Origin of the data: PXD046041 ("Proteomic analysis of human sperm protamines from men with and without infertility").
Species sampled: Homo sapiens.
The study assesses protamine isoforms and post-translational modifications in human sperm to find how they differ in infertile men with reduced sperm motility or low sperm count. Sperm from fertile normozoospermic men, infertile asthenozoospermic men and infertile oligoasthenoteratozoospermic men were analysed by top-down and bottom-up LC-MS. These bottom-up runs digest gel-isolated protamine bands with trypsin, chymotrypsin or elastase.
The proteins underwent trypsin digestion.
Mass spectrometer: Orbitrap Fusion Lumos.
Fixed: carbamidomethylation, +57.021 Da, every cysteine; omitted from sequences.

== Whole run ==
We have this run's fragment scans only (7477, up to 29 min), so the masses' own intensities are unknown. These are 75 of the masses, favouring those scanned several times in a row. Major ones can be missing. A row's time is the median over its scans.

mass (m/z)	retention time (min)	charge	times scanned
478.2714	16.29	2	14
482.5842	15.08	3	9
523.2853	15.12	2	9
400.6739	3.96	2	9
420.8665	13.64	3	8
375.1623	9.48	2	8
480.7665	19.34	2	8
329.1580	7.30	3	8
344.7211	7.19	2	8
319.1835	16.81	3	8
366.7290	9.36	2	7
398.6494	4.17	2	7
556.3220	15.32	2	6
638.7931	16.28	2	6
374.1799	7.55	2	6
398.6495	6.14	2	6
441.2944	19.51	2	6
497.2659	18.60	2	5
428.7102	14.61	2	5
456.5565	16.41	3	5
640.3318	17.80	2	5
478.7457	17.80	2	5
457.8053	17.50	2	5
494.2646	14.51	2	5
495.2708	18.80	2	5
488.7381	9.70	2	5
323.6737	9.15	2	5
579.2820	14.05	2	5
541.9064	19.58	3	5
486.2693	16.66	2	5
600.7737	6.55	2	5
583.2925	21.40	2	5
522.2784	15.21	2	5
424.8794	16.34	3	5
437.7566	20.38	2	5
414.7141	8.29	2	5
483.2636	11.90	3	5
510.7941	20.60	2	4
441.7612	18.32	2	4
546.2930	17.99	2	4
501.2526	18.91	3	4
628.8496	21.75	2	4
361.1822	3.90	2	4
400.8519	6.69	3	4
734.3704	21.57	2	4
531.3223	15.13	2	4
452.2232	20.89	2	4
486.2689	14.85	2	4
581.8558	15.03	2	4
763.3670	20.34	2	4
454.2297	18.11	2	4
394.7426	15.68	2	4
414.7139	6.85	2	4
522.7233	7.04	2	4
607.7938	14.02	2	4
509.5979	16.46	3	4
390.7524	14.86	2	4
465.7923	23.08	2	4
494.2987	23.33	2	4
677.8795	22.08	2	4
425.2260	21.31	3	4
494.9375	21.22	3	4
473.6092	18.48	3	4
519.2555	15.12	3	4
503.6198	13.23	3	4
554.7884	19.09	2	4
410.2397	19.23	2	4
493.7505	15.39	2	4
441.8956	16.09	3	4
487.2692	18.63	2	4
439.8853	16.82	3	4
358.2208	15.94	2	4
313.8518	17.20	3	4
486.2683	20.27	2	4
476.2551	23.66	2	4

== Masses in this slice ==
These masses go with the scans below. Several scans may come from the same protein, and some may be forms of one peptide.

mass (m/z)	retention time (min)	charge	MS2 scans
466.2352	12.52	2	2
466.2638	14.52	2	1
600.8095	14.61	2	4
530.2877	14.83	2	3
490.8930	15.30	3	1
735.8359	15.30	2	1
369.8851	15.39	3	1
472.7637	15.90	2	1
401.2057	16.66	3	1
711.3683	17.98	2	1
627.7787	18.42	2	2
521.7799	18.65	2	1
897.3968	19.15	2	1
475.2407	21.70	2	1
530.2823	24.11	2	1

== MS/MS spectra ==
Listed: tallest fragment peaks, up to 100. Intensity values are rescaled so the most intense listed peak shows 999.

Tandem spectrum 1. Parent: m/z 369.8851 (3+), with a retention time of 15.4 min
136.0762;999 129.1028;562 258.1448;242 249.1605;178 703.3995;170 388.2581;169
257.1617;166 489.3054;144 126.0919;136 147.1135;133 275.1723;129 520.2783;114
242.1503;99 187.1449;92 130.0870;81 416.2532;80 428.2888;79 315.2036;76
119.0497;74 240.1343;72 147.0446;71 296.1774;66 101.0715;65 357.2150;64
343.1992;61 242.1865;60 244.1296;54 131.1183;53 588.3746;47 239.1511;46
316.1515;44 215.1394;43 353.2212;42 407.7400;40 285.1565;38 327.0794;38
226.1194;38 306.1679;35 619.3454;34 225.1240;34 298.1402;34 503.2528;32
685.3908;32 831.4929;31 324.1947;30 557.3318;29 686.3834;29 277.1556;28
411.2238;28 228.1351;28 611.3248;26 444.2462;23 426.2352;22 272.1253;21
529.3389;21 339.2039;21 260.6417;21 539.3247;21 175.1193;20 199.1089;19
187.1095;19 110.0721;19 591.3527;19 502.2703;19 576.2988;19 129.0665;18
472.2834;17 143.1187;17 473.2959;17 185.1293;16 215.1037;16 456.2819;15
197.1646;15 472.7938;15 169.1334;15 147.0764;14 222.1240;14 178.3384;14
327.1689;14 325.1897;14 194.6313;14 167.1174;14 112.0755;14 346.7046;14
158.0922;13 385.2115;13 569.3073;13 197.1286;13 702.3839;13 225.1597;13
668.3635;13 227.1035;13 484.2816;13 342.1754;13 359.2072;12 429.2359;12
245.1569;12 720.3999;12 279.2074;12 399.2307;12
Matched peaks: 147.1135 -> y1 | 275.1723 -> y2 | 388.2581 -> y3 | 194.6313 -> y3(2+) | 489.3054 -> y4 | 245.1569 -> y4(2+) | 588.3746 -> y5 | 703.3995 -> y6 | 831.4929 -> y7 | 416.2532 -> y7(2+) | 472.7938 -> y8(2+) | 277.1556 -> b2 | 520.2783 -> b4 | 260.6417 -> b4(2+) | 619.3454 -> b5 | 720.3999 -> b6 | 129.1028 -> y1-18 | 130.0870 -> y1-17 | 257.1617 -> y2-18 | 258.1448 -> y2-17 | 472.2834 -> y4-17 | 685.3908 -> y6-18 | 686.3834 -> y6-17 | 343.1992 -> y6-18(2+) | 407.7400 -> y7-17(2+) | 502.2703 -> b4-18 | 503.2528 -> b4-17 | 702.3839 -> b6-18 | 249.1605 -> a2 | 591.3527 -> a5 | 187.1095 -> int DV-28 | 187.1449 -> int TL-28 | 197.1286 -> int TL-18 | 215.1037 -> int DV | 215.1394 -> int TL | 242.1503 -> int LQ | 242.1865 -> int LK | 244.1296 -> int KD | 298.1402 -> int DVT-18 | 316.1515 -> int DVT | 357.2150 -> int LKD | 429.2359 -> int DVTL | 444.2462 -> int KDVT | 456.2819 -> int LKDV | 101.0715 -> Imm-Q | 136.0762 -> Imm-Y | 473.2959 -> y8(2+) M+1
Candidate peptides:
* YLKDVTLQK: 0.99

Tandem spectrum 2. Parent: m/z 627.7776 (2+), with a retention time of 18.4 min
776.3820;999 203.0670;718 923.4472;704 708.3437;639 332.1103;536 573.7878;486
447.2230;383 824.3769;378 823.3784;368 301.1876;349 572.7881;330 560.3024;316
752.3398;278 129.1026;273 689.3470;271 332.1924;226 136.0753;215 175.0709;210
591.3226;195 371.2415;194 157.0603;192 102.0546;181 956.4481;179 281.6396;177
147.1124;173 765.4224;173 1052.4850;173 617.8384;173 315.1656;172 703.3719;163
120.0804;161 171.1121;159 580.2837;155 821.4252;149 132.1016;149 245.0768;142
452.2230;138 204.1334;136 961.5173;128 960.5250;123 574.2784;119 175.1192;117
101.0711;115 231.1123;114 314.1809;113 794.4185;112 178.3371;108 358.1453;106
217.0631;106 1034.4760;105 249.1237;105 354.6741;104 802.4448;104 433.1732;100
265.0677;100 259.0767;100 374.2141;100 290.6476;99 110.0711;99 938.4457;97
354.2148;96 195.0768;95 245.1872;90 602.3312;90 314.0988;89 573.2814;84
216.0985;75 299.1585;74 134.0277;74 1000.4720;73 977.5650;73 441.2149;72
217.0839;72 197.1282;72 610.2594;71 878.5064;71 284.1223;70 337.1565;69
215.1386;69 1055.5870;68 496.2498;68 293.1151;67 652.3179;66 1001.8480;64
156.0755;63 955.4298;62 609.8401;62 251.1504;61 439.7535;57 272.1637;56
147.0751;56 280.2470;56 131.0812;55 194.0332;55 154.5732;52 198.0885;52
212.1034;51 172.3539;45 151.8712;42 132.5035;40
Matched peaks: 147.1124 -> y1 | 204.1334 -> y2 | 332.1924 -> y3 | 447.2230 -> y4 | 560.3024 -> y5 | 689.3470 -> y6 | 776.3820 -> y7 | 923.4472 -> y8 | 1052.4850 -> y9 | 203.0670 -> b2 | 332.1103 -> b3 | 129.1026 -> y1-18 | 314.1809 -> y3-18 | 315.1656 -> y3-17 | 1034.4760 -> y9-18 | 314.0988 -> b3-18 | 175.0709 -> a2 | 101.0711 -> Imm-Q | 102.0546 -> Imm-E | 120.0804 -> Imm-F
Candidate peptides:
* SDEFSEIDQGK: 0.99

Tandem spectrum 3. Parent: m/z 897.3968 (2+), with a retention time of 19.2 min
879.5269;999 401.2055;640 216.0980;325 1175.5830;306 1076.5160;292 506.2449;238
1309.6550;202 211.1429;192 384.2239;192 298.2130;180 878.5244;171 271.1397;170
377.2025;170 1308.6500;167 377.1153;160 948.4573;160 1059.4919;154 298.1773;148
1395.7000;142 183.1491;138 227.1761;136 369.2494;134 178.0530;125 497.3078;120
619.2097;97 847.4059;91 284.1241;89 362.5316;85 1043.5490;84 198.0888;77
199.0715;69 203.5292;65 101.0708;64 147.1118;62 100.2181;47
Matched peaks: 147.1118 -> y1 | 377.2025 -> y3 | 506.2449 -> y4 | 948.4573 -> y8 | 1076.5160 -> y9 | 1175.5830 -> y10 | 216.0980 -> b2 | 619.2097 -> b5 | 1059.4919 -> y9-17 | 198.0888 -> b2-18 | 199.0715 -> b2-17 | 101.0708 -> Imm-Q
Candidate peptides:
* SQCN(deam)QVQDDLVETEK: 0.70
* SQCNQ(deam)VQDDLVETEK: 0.15

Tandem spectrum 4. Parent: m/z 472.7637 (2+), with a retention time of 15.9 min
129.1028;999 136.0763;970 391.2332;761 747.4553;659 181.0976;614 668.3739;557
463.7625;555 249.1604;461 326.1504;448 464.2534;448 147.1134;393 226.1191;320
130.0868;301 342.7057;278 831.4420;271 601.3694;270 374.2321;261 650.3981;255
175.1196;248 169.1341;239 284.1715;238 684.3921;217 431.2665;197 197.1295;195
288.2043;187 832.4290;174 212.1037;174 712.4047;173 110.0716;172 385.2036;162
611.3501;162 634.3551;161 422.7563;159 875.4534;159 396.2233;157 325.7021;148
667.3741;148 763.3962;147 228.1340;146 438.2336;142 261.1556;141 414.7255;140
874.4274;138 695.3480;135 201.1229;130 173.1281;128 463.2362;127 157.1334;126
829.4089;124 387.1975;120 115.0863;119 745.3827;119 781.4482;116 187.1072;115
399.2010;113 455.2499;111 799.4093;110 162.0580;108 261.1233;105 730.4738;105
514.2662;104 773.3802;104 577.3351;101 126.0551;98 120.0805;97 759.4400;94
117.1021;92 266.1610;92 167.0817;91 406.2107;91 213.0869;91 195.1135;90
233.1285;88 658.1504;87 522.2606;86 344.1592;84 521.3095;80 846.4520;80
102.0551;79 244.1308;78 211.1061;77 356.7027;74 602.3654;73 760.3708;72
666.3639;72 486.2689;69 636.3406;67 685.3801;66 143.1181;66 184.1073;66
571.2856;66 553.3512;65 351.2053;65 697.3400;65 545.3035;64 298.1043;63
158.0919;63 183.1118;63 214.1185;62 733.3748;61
Matched peaks: 147.1134 -> y1 | 284.1715 -> y2 | 399.2010 -> y3 | 611.3501 -> y5 | 668.3739 -> y6 | 831.4420 -> y7 | 129.1028 -> y1-18 | 130.0868 -> y1-17 | 266.1610 -> y2-18 | 249.1604 -> a2 | 463.7625 -> p-18(2+) | 464.2534 -> p-17(2+) | 110.0716 -> Imm-H | 136.0763 -> Imm-Y
Candidate peptides:
* LYGLVDHK: 0.99
Probably co-isolated: VPPPPPIAR, 2+, precursor 472.29. Ions: 175.1196 -> y1 | 197.1295 -> b2 | 391.2332 -> b4 | 553.3512 -> y5 | 650.3981 -> y6 | 747.4553 -> y7

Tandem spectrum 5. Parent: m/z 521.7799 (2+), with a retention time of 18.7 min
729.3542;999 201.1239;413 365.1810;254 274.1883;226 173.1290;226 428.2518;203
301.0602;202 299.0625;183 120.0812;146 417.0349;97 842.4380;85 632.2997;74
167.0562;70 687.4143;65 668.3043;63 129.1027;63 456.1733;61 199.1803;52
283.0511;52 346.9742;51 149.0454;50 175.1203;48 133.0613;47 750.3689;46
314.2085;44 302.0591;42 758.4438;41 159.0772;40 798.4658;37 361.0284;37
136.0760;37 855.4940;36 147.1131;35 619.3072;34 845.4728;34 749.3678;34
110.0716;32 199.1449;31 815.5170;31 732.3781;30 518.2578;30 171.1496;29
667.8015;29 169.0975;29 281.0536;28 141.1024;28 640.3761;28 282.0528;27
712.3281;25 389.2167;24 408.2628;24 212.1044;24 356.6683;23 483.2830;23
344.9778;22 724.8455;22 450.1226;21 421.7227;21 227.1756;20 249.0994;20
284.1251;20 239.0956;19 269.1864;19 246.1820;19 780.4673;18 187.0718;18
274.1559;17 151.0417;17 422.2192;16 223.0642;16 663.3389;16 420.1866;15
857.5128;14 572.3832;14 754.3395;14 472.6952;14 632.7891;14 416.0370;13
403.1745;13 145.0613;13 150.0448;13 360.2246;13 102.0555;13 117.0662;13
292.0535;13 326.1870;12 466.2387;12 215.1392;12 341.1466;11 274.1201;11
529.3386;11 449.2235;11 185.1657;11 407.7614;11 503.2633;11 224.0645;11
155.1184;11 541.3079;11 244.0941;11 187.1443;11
Matched peaks: 175.1203 -> y1 | 274.1883 -> y2 | 389.2167 -> y3 | 518.2578 -> y4 | 632.2997 -> y5 | 729.3542 -> y6 | 365.1810 -> y6(2+) | 842.4380 -> y7 | 421.7227 -> y7(2+) | 201.1239 -> b2 | 314.2085 -> b3 | 712.3281 -> y6-17 | 356.6683 -> y6-17(2+) | 173.1290 -> a2 | 199.1803 -> int LI-28 | 212.1044 -> int PN | 227.1756 -> int LI | 244.0941 -> int NE | 341.1466 -> int PNE | 456.1733 -> int PNED | 102.0555 -> Imm-E
Candidate peptides:
* SLIPNEDVR: 0.99

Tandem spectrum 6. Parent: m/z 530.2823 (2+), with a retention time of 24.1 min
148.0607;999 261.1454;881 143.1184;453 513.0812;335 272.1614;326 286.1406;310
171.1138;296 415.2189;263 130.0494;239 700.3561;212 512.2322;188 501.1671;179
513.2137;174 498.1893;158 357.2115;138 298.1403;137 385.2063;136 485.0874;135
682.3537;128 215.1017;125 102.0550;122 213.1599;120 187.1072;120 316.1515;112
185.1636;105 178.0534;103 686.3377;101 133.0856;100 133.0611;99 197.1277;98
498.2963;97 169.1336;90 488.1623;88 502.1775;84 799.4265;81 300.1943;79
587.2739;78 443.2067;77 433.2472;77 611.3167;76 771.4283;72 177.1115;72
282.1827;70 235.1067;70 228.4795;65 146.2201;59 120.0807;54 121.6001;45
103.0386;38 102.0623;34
Matched peaks: 148.0607 -> y1 | 261.1454 -> y2 | 171.1138 -> b2 | 286.1406 -> b3 | 385.2063 -> b4 | 587.2739 -> b6 | 700.3561 -> b7 | 799.4265 -> b8 | 130.0494 -> y1-18 | 682.3537 -> b7-18 | 143.1184 -> a2 | 771.4283 -> a8 | 185.1636 -> int LV-28 | 187.1072 -> int DV-28 | 213.1599 -> int LV | 215.1017 -> int DV | 282.1827 -> int SLV-18 | 298.1403 -> int DSL-18 | 300.1943 -> int SLV | 316.1515 -> int DSL | 415.2189 -> int VDSL | 102.0550 -> Imm-E
Candidate peptides:
* GLDVDSLVIE: 0.99

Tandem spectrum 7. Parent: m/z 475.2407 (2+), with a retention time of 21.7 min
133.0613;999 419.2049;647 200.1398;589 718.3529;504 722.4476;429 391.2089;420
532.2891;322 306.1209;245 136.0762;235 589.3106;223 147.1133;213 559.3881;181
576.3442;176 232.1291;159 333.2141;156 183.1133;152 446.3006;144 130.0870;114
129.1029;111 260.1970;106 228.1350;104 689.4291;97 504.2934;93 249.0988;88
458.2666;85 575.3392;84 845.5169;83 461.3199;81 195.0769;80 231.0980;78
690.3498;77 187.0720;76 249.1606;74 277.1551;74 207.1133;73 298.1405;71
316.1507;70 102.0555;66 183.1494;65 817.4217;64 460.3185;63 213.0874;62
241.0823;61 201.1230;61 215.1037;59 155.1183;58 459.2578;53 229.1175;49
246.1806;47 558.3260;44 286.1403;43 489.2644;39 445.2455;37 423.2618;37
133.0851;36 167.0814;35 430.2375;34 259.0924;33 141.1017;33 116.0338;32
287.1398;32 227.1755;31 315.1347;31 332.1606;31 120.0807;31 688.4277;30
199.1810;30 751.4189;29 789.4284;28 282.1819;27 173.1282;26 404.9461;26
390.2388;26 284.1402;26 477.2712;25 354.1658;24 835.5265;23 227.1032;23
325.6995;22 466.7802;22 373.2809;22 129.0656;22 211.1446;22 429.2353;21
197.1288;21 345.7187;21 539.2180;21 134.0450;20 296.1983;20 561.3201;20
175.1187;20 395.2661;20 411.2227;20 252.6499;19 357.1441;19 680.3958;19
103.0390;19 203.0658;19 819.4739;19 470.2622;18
Matched peaks: 133.0613 -> y1 | 232.1291 -> y2 | 249.0988 -> b2 | 306.1209 -> b3 | 419.2049 -> b4 | 532.2891 -> b5 | 589.3106 -> b6 | 718.3529 -> b7 | 817.4217 -> b8 | 116.0338 -> y1-17 | 215.1037 -> y2-17 | 391.2089 -> a4 | 504.2934 -> a5 | 789.4284 -> a8 | 286.1403 -> int GEV | 102.0555 -> Imm-E
Candidate peptides:
* (pyro)-QHGLLGEVN: 0.99
Probably co-isolated: NLYIISVK, 2+, precursor 475.29. Ions: 147.1133 -> y1 | 228.1350 -> b2 | 246.1806 -> y2 | 333.2141 -> y3 | 446.3006 -> y4 | 722.4476 -> y6 | 835.5265 -> y7

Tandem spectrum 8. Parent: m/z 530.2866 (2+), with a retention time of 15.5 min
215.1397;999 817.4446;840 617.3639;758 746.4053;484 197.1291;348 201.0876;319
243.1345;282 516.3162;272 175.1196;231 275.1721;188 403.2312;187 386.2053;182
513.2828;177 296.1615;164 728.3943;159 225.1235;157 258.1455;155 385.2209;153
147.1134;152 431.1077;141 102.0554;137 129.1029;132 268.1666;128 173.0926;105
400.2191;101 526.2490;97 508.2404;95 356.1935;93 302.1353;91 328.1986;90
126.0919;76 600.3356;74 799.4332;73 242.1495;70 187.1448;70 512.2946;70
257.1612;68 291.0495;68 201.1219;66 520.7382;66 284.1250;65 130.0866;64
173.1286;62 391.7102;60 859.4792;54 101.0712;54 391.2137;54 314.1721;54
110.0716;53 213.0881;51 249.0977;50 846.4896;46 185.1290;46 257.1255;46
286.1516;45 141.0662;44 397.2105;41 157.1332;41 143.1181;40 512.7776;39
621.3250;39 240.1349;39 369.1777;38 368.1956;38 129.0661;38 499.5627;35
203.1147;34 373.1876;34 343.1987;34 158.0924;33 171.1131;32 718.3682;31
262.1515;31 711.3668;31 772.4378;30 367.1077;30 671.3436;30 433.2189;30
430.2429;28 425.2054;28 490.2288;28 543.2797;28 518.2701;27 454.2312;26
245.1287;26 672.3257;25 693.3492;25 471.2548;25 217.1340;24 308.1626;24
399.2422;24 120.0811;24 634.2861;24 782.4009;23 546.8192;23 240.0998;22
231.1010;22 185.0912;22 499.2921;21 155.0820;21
Matched peaks: 147.1134 -> y1 | 275.1721 -> y2 | 403.2312 -> y3 | 516.3162 -> y4 | 617.3639 -> y5 | 746.4053 -> y6 | 817.4446 -> y7 | 243.1345 -> b2 | 314.1721 -> b3 | 129.1029 -> y1-18 | 130.0866 -> y1-17 | 257.1612 -> y2-18 | 258.1455 -> y2-17 | 385.2209 -> y3-18 | 386.2053 -> y3-17 | 499.2921 -> y4-17 | 600.3356 -> y5-17 | 728.3943 -> y6-18 | 799.4332 -> y7-18 | 400.2191 -> y7-18(2+) | 225.1235 -> b2-18 | 296.1615 -> b3-18 | 425.2054 -> b4-18 | 526.2490 -> b5-18 | 102.0554 -> a1 | 215.1397 -> a2 | 157.1332 -> int LA-28 | 173.0926 -> int AE-28 | 185.1290 -> int LA | 201.0876 -> int AE | 242.1495 -> int LQ | 257.1255 -> int QQ | 284.1250 -> int AET-18 | 302.1353 -> int AET | 343.1987 -> int TLQ | 471.2548 -> int TLQQ | 101.0712 -> Imm-Q
Candidate peptides:
* ELAETLQQK: 0.99

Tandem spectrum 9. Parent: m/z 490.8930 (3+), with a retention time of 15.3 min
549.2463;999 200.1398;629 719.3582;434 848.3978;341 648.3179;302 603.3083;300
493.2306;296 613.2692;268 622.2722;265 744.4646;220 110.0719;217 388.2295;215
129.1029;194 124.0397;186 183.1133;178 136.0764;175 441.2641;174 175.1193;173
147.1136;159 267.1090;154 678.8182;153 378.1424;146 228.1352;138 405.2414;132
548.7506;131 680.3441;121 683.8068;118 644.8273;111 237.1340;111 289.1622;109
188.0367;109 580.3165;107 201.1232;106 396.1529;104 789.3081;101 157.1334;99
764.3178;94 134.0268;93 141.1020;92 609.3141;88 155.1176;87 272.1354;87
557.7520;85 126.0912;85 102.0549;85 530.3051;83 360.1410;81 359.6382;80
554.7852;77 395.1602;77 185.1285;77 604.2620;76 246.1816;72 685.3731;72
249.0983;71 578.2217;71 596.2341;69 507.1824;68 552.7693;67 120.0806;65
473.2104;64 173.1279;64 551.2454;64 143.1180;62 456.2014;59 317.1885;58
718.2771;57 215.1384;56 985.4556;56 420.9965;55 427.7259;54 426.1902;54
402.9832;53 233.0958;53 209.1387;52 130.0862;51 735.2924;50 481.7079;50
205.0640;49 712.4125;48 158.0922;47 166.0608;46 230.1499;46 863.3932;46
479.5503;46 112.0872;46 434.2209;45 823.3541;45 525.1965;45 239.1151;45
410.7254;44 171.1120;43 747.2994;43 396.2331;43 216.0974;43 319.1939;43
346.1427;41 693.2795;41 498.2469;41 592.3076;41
Matched peaks: 175.1193 -> y1 | 549.2463 -> y4 | 648.3179 -> y5 | 719.3582 -> y6 | 848.3978 -> y7 | 985.4556 -> y8 | 493.2306 -> y8(2+) | 557.7520 -> y9(2+) | 622.2722 -> y10(2+) | 678.8182 -> y11(2+) | 228.1352 -> b2 | 823.3541 -> b7 | 158.0922 -> y1-17 | 272.1354 -> y2-18 | 548.7506 -> y9-18(2+) | 613.2692 -> y10-18(2+) | 735.2924 -> b6-17 | 200.1398 -> a2 | 378.1424 -> int EEH-18 | 396.1529 -> int EEH | 525.1965 -> int EEHE | 102.0549 -> Imm-E | 110.0719 -> Imm-H | 112.0872 -> Imm-R-17
Candidate peptides:
* NLEEHEAVCVN(deam)R: 0.65

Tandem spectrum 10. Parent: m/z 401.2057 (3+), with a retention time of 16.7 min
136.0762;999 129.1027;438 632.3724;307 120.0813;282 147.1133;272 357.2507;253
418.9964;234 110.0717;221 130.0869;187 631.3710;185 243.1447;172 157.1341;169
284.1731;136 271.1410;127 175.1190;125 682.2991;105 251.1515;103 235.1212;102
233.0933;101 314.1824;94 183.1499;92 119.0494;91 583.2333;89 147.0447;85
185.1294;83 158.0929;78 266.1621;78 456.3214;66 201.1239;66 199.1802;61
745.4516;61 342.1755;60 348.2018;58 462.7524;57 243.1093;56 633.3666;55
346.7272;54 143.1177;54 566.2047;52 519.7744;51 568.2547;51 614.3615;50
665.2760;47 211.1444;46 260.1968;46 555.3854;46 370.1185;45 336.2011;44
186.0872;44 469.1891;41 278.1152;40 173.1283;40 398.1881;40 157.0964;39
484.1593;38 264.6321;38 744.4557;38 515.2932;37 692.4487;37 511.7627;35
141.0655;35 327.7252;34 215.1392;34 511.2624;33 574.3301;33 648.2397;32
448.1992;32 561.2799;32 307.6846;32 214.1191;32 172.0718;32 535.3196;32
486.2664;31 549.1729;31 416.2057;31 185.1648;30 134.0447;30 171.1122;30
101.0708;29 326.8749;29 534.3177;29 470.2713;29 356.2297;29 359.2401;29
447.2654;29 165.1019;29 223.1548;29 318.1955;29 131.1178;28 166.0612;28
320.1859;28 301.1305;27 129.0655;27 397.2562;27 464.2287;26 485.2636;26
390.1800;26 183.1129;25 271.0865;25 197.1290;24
Matched peaks: 147.1133 -> y1 | 260.1968 -> y2 | 357.2507 -> y3 | 456.3214 -> y4 | 555.3854 -> y5 | 692.4487 -> y6 | 346.7272 -> y6(2+) | 519.7744 -> y9(2+) | 129.1027 -> y1-18 | 130.0869 -> y1-17 | 511.2624 -> y9-17(2+) | 336.2011 -> int HVV | 484.1593 -> int N(deam)ACH | 110.0717 -> Imm-H | 136.0762 -> Imm-Y | 511.7627 -> y9-17(2+) M+1
Candidate peptides:
* YN(deam)ACHVVPIK: 0.35

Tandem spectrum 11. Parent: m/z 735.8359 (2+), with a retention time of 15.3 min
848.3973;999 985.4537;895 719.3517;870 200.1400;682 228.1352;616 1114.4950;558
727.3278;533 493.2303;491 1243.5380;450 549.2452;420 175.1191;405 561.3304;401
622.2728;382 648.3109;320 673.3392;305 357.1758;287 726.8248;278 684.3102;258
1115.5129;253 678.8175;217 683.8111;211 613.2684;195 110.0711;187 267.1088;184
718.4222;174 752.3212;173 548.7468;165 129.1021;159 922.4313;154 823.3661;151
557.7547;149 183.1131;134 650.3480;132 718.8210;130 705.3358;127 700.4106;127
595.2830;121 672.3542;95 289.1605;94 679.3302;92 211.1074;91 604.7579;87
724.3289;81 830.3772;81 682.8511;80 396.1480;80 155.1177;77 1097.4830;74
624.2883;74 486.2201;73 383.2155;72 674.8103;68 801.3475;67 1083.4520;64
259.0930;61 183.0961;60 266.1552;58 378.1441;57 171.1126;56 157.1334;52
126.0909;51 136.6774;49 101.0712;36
Matched peaks: 175.1191 -> y1 | 549.2452 -> y4 | 648.3109 -> y5 | 719.3517 -> y6 | 848.3973 -> y7 | 985.4537 -> y8 | 493.2303 -> y8(2+) | 1114.4950 -> y9 | 557.7547 -> y9(2+) | 1243.5380 -> y10 | 622.2728 -> y10(2+) | 678.8175 -> y11(2+) | 228.1352 -> b2 | 357.1758 -> b3 | 486.2201 -> b4 | 752.3212 -> b6 | 823.3661 -> b7 | 922.4313 -> b8 | 830.3772 -> y7-18 | 548.7468 -> y9-18(2+) | 613.2684 -> y10-18(2+) | 211.1074 -> b2-17 | 200.1400 -> a2 | 724.3289 -> a6 | 726.8248 -> p-18(2+) | 727.3278 -> p-17(2+) | 171.1126 -> int AV | 259.0930 -> int EE | 267.1088 -> int EH | 110.0711 -> Imm-H
Candidate peptides:
* NLEEHEAVCVN(deam)R: 0.95

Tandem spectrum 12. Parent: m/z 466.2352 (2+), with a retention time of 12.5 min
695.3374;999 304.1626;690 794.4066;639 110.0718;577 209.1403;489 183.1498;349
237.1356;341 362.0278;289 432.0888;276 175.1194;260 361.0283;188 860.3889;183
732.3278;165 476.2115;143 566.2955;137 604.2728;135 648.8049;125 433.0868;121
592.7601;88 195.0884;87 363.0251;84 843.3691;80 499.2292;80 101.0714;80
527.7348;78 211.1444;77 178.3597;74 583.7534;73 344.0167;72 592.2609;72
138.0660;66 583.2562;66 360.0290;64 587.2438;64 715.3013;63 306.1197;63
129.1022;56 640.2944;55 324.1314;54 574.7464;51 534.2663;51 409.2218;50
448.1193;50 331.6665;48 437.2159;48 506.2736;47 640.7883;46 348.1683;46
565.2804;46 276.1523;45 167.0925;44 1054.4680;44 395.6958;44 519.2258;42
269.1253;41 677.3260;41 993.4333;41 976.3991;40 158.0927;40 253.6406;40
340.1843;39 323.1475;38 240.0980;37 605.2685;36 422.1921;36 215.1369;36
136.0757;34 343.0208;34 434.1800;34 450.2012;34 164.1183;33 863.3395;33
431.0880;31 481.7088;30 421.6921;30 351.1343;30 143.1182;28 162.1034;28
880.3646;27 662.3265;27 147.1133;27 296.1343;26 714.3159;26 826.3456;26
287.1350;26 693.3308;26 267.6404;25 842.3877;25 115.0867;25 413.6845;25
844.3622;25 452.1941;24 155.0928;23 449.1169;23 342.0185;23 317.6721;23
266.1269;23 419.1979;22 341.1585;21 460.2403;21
Matched peaks: 175.1194 -> y1 | 304.1626 -> y2 | 566.2955 -> y4 | 695.3374 -> y5 | 794.4066 -> y6 | 237.1356 -> b2 | 158.0927 -> y1-17 | 287.1350 -> y2-17 | 450.2012 -> y3-17 | 677.3260 -> y5-18 | 209.1403 -> a2 | 110.0718 -> Imm-H | 136.0757 -> Imm-Y
Candidate peptides:
* HVEVYER: 0.98

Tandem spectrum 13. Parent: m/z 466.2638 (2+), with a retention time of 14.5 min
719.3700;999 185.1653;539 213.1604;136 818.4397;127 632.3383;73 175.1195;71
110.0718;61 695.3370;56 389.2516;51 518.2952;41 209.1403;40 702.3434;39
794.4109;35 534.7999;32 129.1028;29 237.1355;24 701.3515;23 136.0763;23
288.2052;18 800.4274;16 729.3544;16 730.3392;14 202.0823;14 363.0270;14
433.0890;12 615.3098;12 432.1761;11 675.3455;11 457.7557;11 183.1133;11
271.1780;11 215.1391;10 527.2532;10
Matched peaks: 175.1195 -> y1 | 288.2052 -> y2 | 389.2516 -> y3 | 518.2952 -> y4 | 632.3383 -> y5 | 719.3700 -> y6 | 818.4397 -> y7 | 213.1604 -> b2 | 271.1780 -> y2-17 | 615.3098 -> y5-17 | 702.3434 -> y6-17 | 800.4274 -> y7-18 | 185.1653 -> a2 | 457.7557 -> p-17(2+) | 202.0823 -> int SN | 215.1391 -> int TL | 432.1761 -> int SNET
Candidate peptides:
* LVSNETLR: 0.99

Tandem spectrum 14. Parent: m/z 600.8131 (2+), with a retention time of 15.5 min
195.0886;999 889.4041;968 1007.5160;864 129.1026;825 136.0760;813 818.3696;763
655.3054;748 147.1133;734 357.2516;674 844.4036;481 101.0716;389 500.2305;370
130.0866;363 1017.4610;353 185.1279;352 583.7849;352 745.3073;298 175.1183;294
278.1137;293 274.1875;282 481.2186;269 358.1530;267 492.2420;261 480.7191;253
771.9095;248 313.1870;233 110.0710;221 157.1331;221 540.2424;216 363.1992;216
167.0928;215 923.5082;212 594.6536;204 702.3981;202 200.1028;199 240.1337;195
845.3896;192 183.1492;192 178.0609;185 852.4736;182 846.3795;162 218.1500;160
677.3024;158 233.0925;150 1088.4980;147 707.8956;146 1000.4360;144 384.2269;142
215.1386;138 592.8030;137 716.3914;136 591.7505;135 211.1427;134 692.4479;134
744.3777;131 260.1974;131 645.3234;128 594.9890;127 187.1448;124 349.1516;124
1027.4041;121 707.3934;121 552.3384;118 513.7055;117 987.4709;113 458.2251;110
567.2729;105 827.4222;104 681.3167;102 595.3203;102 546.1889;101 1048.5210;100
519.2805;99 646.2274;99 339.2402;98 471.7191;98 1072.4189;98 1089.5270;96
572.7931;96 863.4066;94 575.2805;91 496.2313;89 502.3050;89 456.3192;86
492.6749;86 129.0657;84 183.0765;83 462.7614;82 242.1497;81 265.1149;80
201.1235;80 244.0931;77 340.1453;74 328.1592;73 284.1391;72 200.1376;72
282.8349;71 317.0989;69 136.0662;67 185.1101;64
Matched peaks: 147.1133 -> y1 | 260.1974 -> y2 | 357.2516 -> y3 | 456.3192 -> y4 | 692.4479 -> y6 | 852.4736 -> y7 | 923.5082 -> y8 | 519.2805 -> y9(2+) | 278.1137 -> b2 | 349.1516 -> b3 | 745.3073 -> b6 | 129.1026 -> y1-18 | 130.0866 -> y1-17 | 339.2402 -> y3-18 | 496.2313 -> int CHVV | 110.0710 -> Imm-H | 136.0760 -> Imm-Y
Candidate peptides:
* YNACHVVPIK: 0.99

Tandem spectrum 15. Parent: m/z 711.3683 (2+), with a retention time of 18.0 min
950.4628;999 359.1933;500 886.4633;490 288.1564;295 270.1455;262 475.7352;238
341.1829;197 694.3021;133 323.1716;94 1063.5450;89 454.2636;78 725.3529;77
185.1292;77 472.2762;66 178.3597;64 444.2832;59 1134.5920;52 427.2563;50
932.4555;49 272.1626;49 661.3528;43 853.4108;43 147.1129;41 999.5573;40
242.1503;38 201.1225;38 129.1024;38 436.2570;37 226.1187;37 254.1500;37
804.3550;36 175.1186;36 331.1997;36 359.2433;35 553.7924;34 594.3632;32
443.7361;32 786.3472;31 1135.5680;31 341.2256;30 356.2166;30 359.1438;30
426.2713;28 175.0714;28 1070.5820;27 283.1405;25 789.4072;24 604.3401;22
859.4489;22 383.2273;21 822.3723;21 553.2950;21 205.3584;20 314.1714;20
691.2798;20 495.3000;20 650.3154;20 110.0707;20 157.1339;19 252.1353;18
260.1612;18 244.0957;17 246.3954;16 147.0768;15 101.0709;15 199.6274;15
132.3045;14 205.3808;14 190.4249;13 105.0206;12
Matched peaks: 147.1129 -> y1 | 725.3529 -> y7 | 853.4108 -> y8 | 950.4628 -> y9 | 475.7352 -> y9(2+) | 1063.5450 -> y10 | 1134.5920 -> y11 | 175.0714 -> b2 | 288.1564 -> b3 | 359.1933 -> b4 | 472.2762 -> b5 | 129.1024 -> y1-18 | 650.3154 -> y6-18 | 661.3528 -> y7-64 | 789.4072 -> y8-64 | 886.4633 -> y9-64 | 932.4555 -> y9-18 | 443.7361 -> y9-64(2+) | 1070.5820 -> y11-64 | 270.1455 -> b3-18 | 341.1829 -> b4-18 | 454.2636 -> b5-18 | 147.0768 -> a2 | 260.1612 -> a3 | 331.1997 -> a4 | 444.2832 -> a5 | 157.1339 -> int IA-28 | 185.1292 -> int IA | 201.1225 -> int SI | 226.1187 -> int PQ | 254.1500 -> int SIA-18 | 272.1626 -> int SIA | 283.1405 -> int PQG | 101.0709 -> Imm-Q
Candidate peptides:
* SSIALPQGSM(ox)SSIK: 0.99

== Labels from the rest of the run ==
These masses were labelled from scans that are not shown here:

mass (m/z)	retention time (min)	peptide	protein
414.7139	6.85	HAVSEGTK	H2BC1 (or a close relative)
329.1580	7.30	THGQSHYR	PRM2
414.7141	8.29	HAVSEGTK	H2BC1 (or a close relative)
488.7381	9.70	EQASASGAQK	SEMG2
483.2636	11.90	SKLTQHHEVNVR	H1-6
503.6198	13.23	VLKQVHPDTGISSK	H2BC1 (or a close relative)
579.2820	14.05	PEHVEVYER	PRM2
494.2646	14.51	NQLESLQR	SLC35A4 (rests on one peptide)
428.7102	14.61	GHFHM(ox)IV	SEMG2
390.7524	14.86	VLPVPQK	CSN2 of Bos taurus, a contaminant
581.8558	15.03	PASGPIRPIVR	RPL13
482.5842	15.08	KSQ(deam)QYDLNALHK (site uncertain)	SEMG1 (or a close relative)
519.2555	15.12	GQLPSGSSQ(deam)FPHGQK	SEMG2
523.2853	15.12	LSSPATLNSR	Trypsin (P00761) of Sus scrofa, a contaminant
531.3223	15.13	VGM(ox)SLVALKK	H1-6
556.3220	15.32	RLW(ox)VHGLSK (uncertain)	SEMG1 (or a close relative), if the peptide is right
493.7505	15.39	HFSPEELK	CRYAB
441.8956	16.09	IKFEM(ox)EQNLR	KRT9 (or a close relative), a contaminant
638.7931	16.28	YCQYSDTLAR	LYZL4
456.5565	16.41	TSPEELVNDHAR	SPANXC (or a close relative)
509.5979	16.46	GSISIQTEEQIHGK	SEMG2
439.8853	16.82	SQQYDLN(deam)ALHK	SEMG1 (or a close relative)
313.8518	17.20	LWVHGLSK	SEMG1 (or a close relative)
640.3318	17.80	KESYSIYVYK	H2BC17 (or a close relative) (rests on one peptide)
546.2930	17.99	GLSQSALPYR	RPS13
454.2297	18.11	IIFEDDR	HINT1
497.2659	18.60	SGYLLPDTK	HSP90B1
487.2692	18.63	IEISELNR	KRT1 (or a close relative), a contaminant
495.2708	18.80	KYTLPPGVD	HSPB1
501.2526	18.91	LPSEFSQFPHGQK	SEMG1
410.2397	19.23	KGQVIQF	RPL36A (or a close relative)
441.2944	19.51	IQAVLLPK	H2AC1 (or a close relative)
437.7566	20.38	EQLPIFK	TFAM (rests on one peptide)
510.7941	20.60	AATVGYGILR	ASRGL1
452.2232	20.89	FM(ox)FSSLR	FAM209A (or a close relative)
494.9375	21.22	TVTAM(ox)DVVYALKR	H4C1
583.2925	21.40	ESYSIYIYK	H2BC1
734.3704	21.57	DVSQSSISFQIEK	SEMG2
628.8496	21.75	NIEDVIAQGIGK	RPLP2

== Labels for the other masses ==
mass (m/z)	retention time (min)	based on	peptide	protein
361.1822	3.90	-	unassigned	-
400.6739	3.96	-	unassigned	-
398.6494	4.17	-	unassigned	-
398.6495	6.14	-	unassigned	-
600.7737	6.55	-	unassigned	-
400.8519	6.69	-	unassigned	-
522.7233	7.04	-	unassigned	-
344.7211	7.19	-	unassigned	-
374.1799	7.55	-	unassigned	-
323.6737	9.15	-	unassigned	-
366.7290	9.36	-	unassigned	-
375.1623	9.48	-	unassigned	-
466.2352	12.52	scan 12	HVEVYER	PRM2
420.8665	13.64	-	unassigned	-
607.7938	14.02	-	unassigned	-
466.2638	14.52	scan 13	LVSNETLR	SPATA18
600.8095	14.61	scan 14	YNACHVVPIK	GTSF1L
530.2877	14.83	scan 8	ELAETLQQK	PTRHD1
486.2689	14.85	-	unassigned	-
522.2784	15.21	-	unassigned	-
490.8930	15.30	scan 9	NLEEHEAVCVN(deam)R (uncertain)	GTSF1L, if the peptide is right
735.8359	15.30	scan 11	NLEEHEAVCVN(deam)R	GTSF1L
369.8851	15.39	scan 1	YLKDVTLQK	RPL17
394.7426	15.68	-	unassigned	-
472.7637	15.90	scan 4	LYGLVDHK	TEX55
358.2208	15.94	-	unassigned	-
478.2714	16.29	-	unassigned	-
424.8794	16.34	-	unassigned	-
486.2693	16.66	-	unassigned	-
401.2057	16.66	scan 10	YN(deam)ACHVVPIK (only a guess)	GTSF1L, if the peptide is right
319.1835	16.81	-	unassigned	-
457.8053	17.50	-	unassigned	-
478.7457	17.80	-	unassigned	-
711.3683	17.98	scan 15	SSIALPQGSM(ox)SSIK	TSBP1 (or a close relative)
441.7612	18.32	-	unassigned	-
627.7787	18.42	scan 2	SDEFSEIDQGK	TEX55
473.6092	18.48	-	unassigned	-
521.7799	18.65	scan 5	SLIPNEDVR	LRRC37B
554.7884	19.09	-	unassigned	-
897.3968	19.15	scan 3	SQCN(deam)QVQDDLVETEK (uncertain)	SPATA18
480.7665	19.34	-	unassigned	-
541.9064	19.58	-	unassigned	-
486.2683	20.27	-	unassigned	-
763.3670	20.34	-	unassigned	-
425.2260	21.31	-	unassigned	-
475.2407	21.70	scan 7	(pyro)-QHGLLGEVN	HVCN1
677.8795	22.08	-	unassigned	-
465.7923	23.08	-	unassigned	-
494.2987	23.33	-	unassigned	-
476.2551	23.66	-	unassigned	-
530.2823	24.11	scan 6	GLDVDSLVIE	RPL17

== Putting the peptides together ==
- Scans 1 and 6: 2 peptides of Large ribosomal subunit protein uL22 (RPL17, P18621). These scans cover residues 47-55 and 106-115 of its 184 residues.
- Scans 2 and 4: 2 peptides of Testis-specific expressed protein 55 (TEX55, Q96M34). These scans cover residues 294-301 and 466-476 of its 536 residues.
- Scans 3 and 13: 2 peptides of Mitochondria-eating protein (SPATA18, Q8TC71). These scans cover residues 8-15 and 133-147 of its 538 residues.
- Scans 11 and 14: 2 peptides of Gametocyte-specific factor 1-like (GTSF1L, Q9H1H1). These scans cover residues 45-66 of its 148 residues. Scans 9 and 10 may belong here too.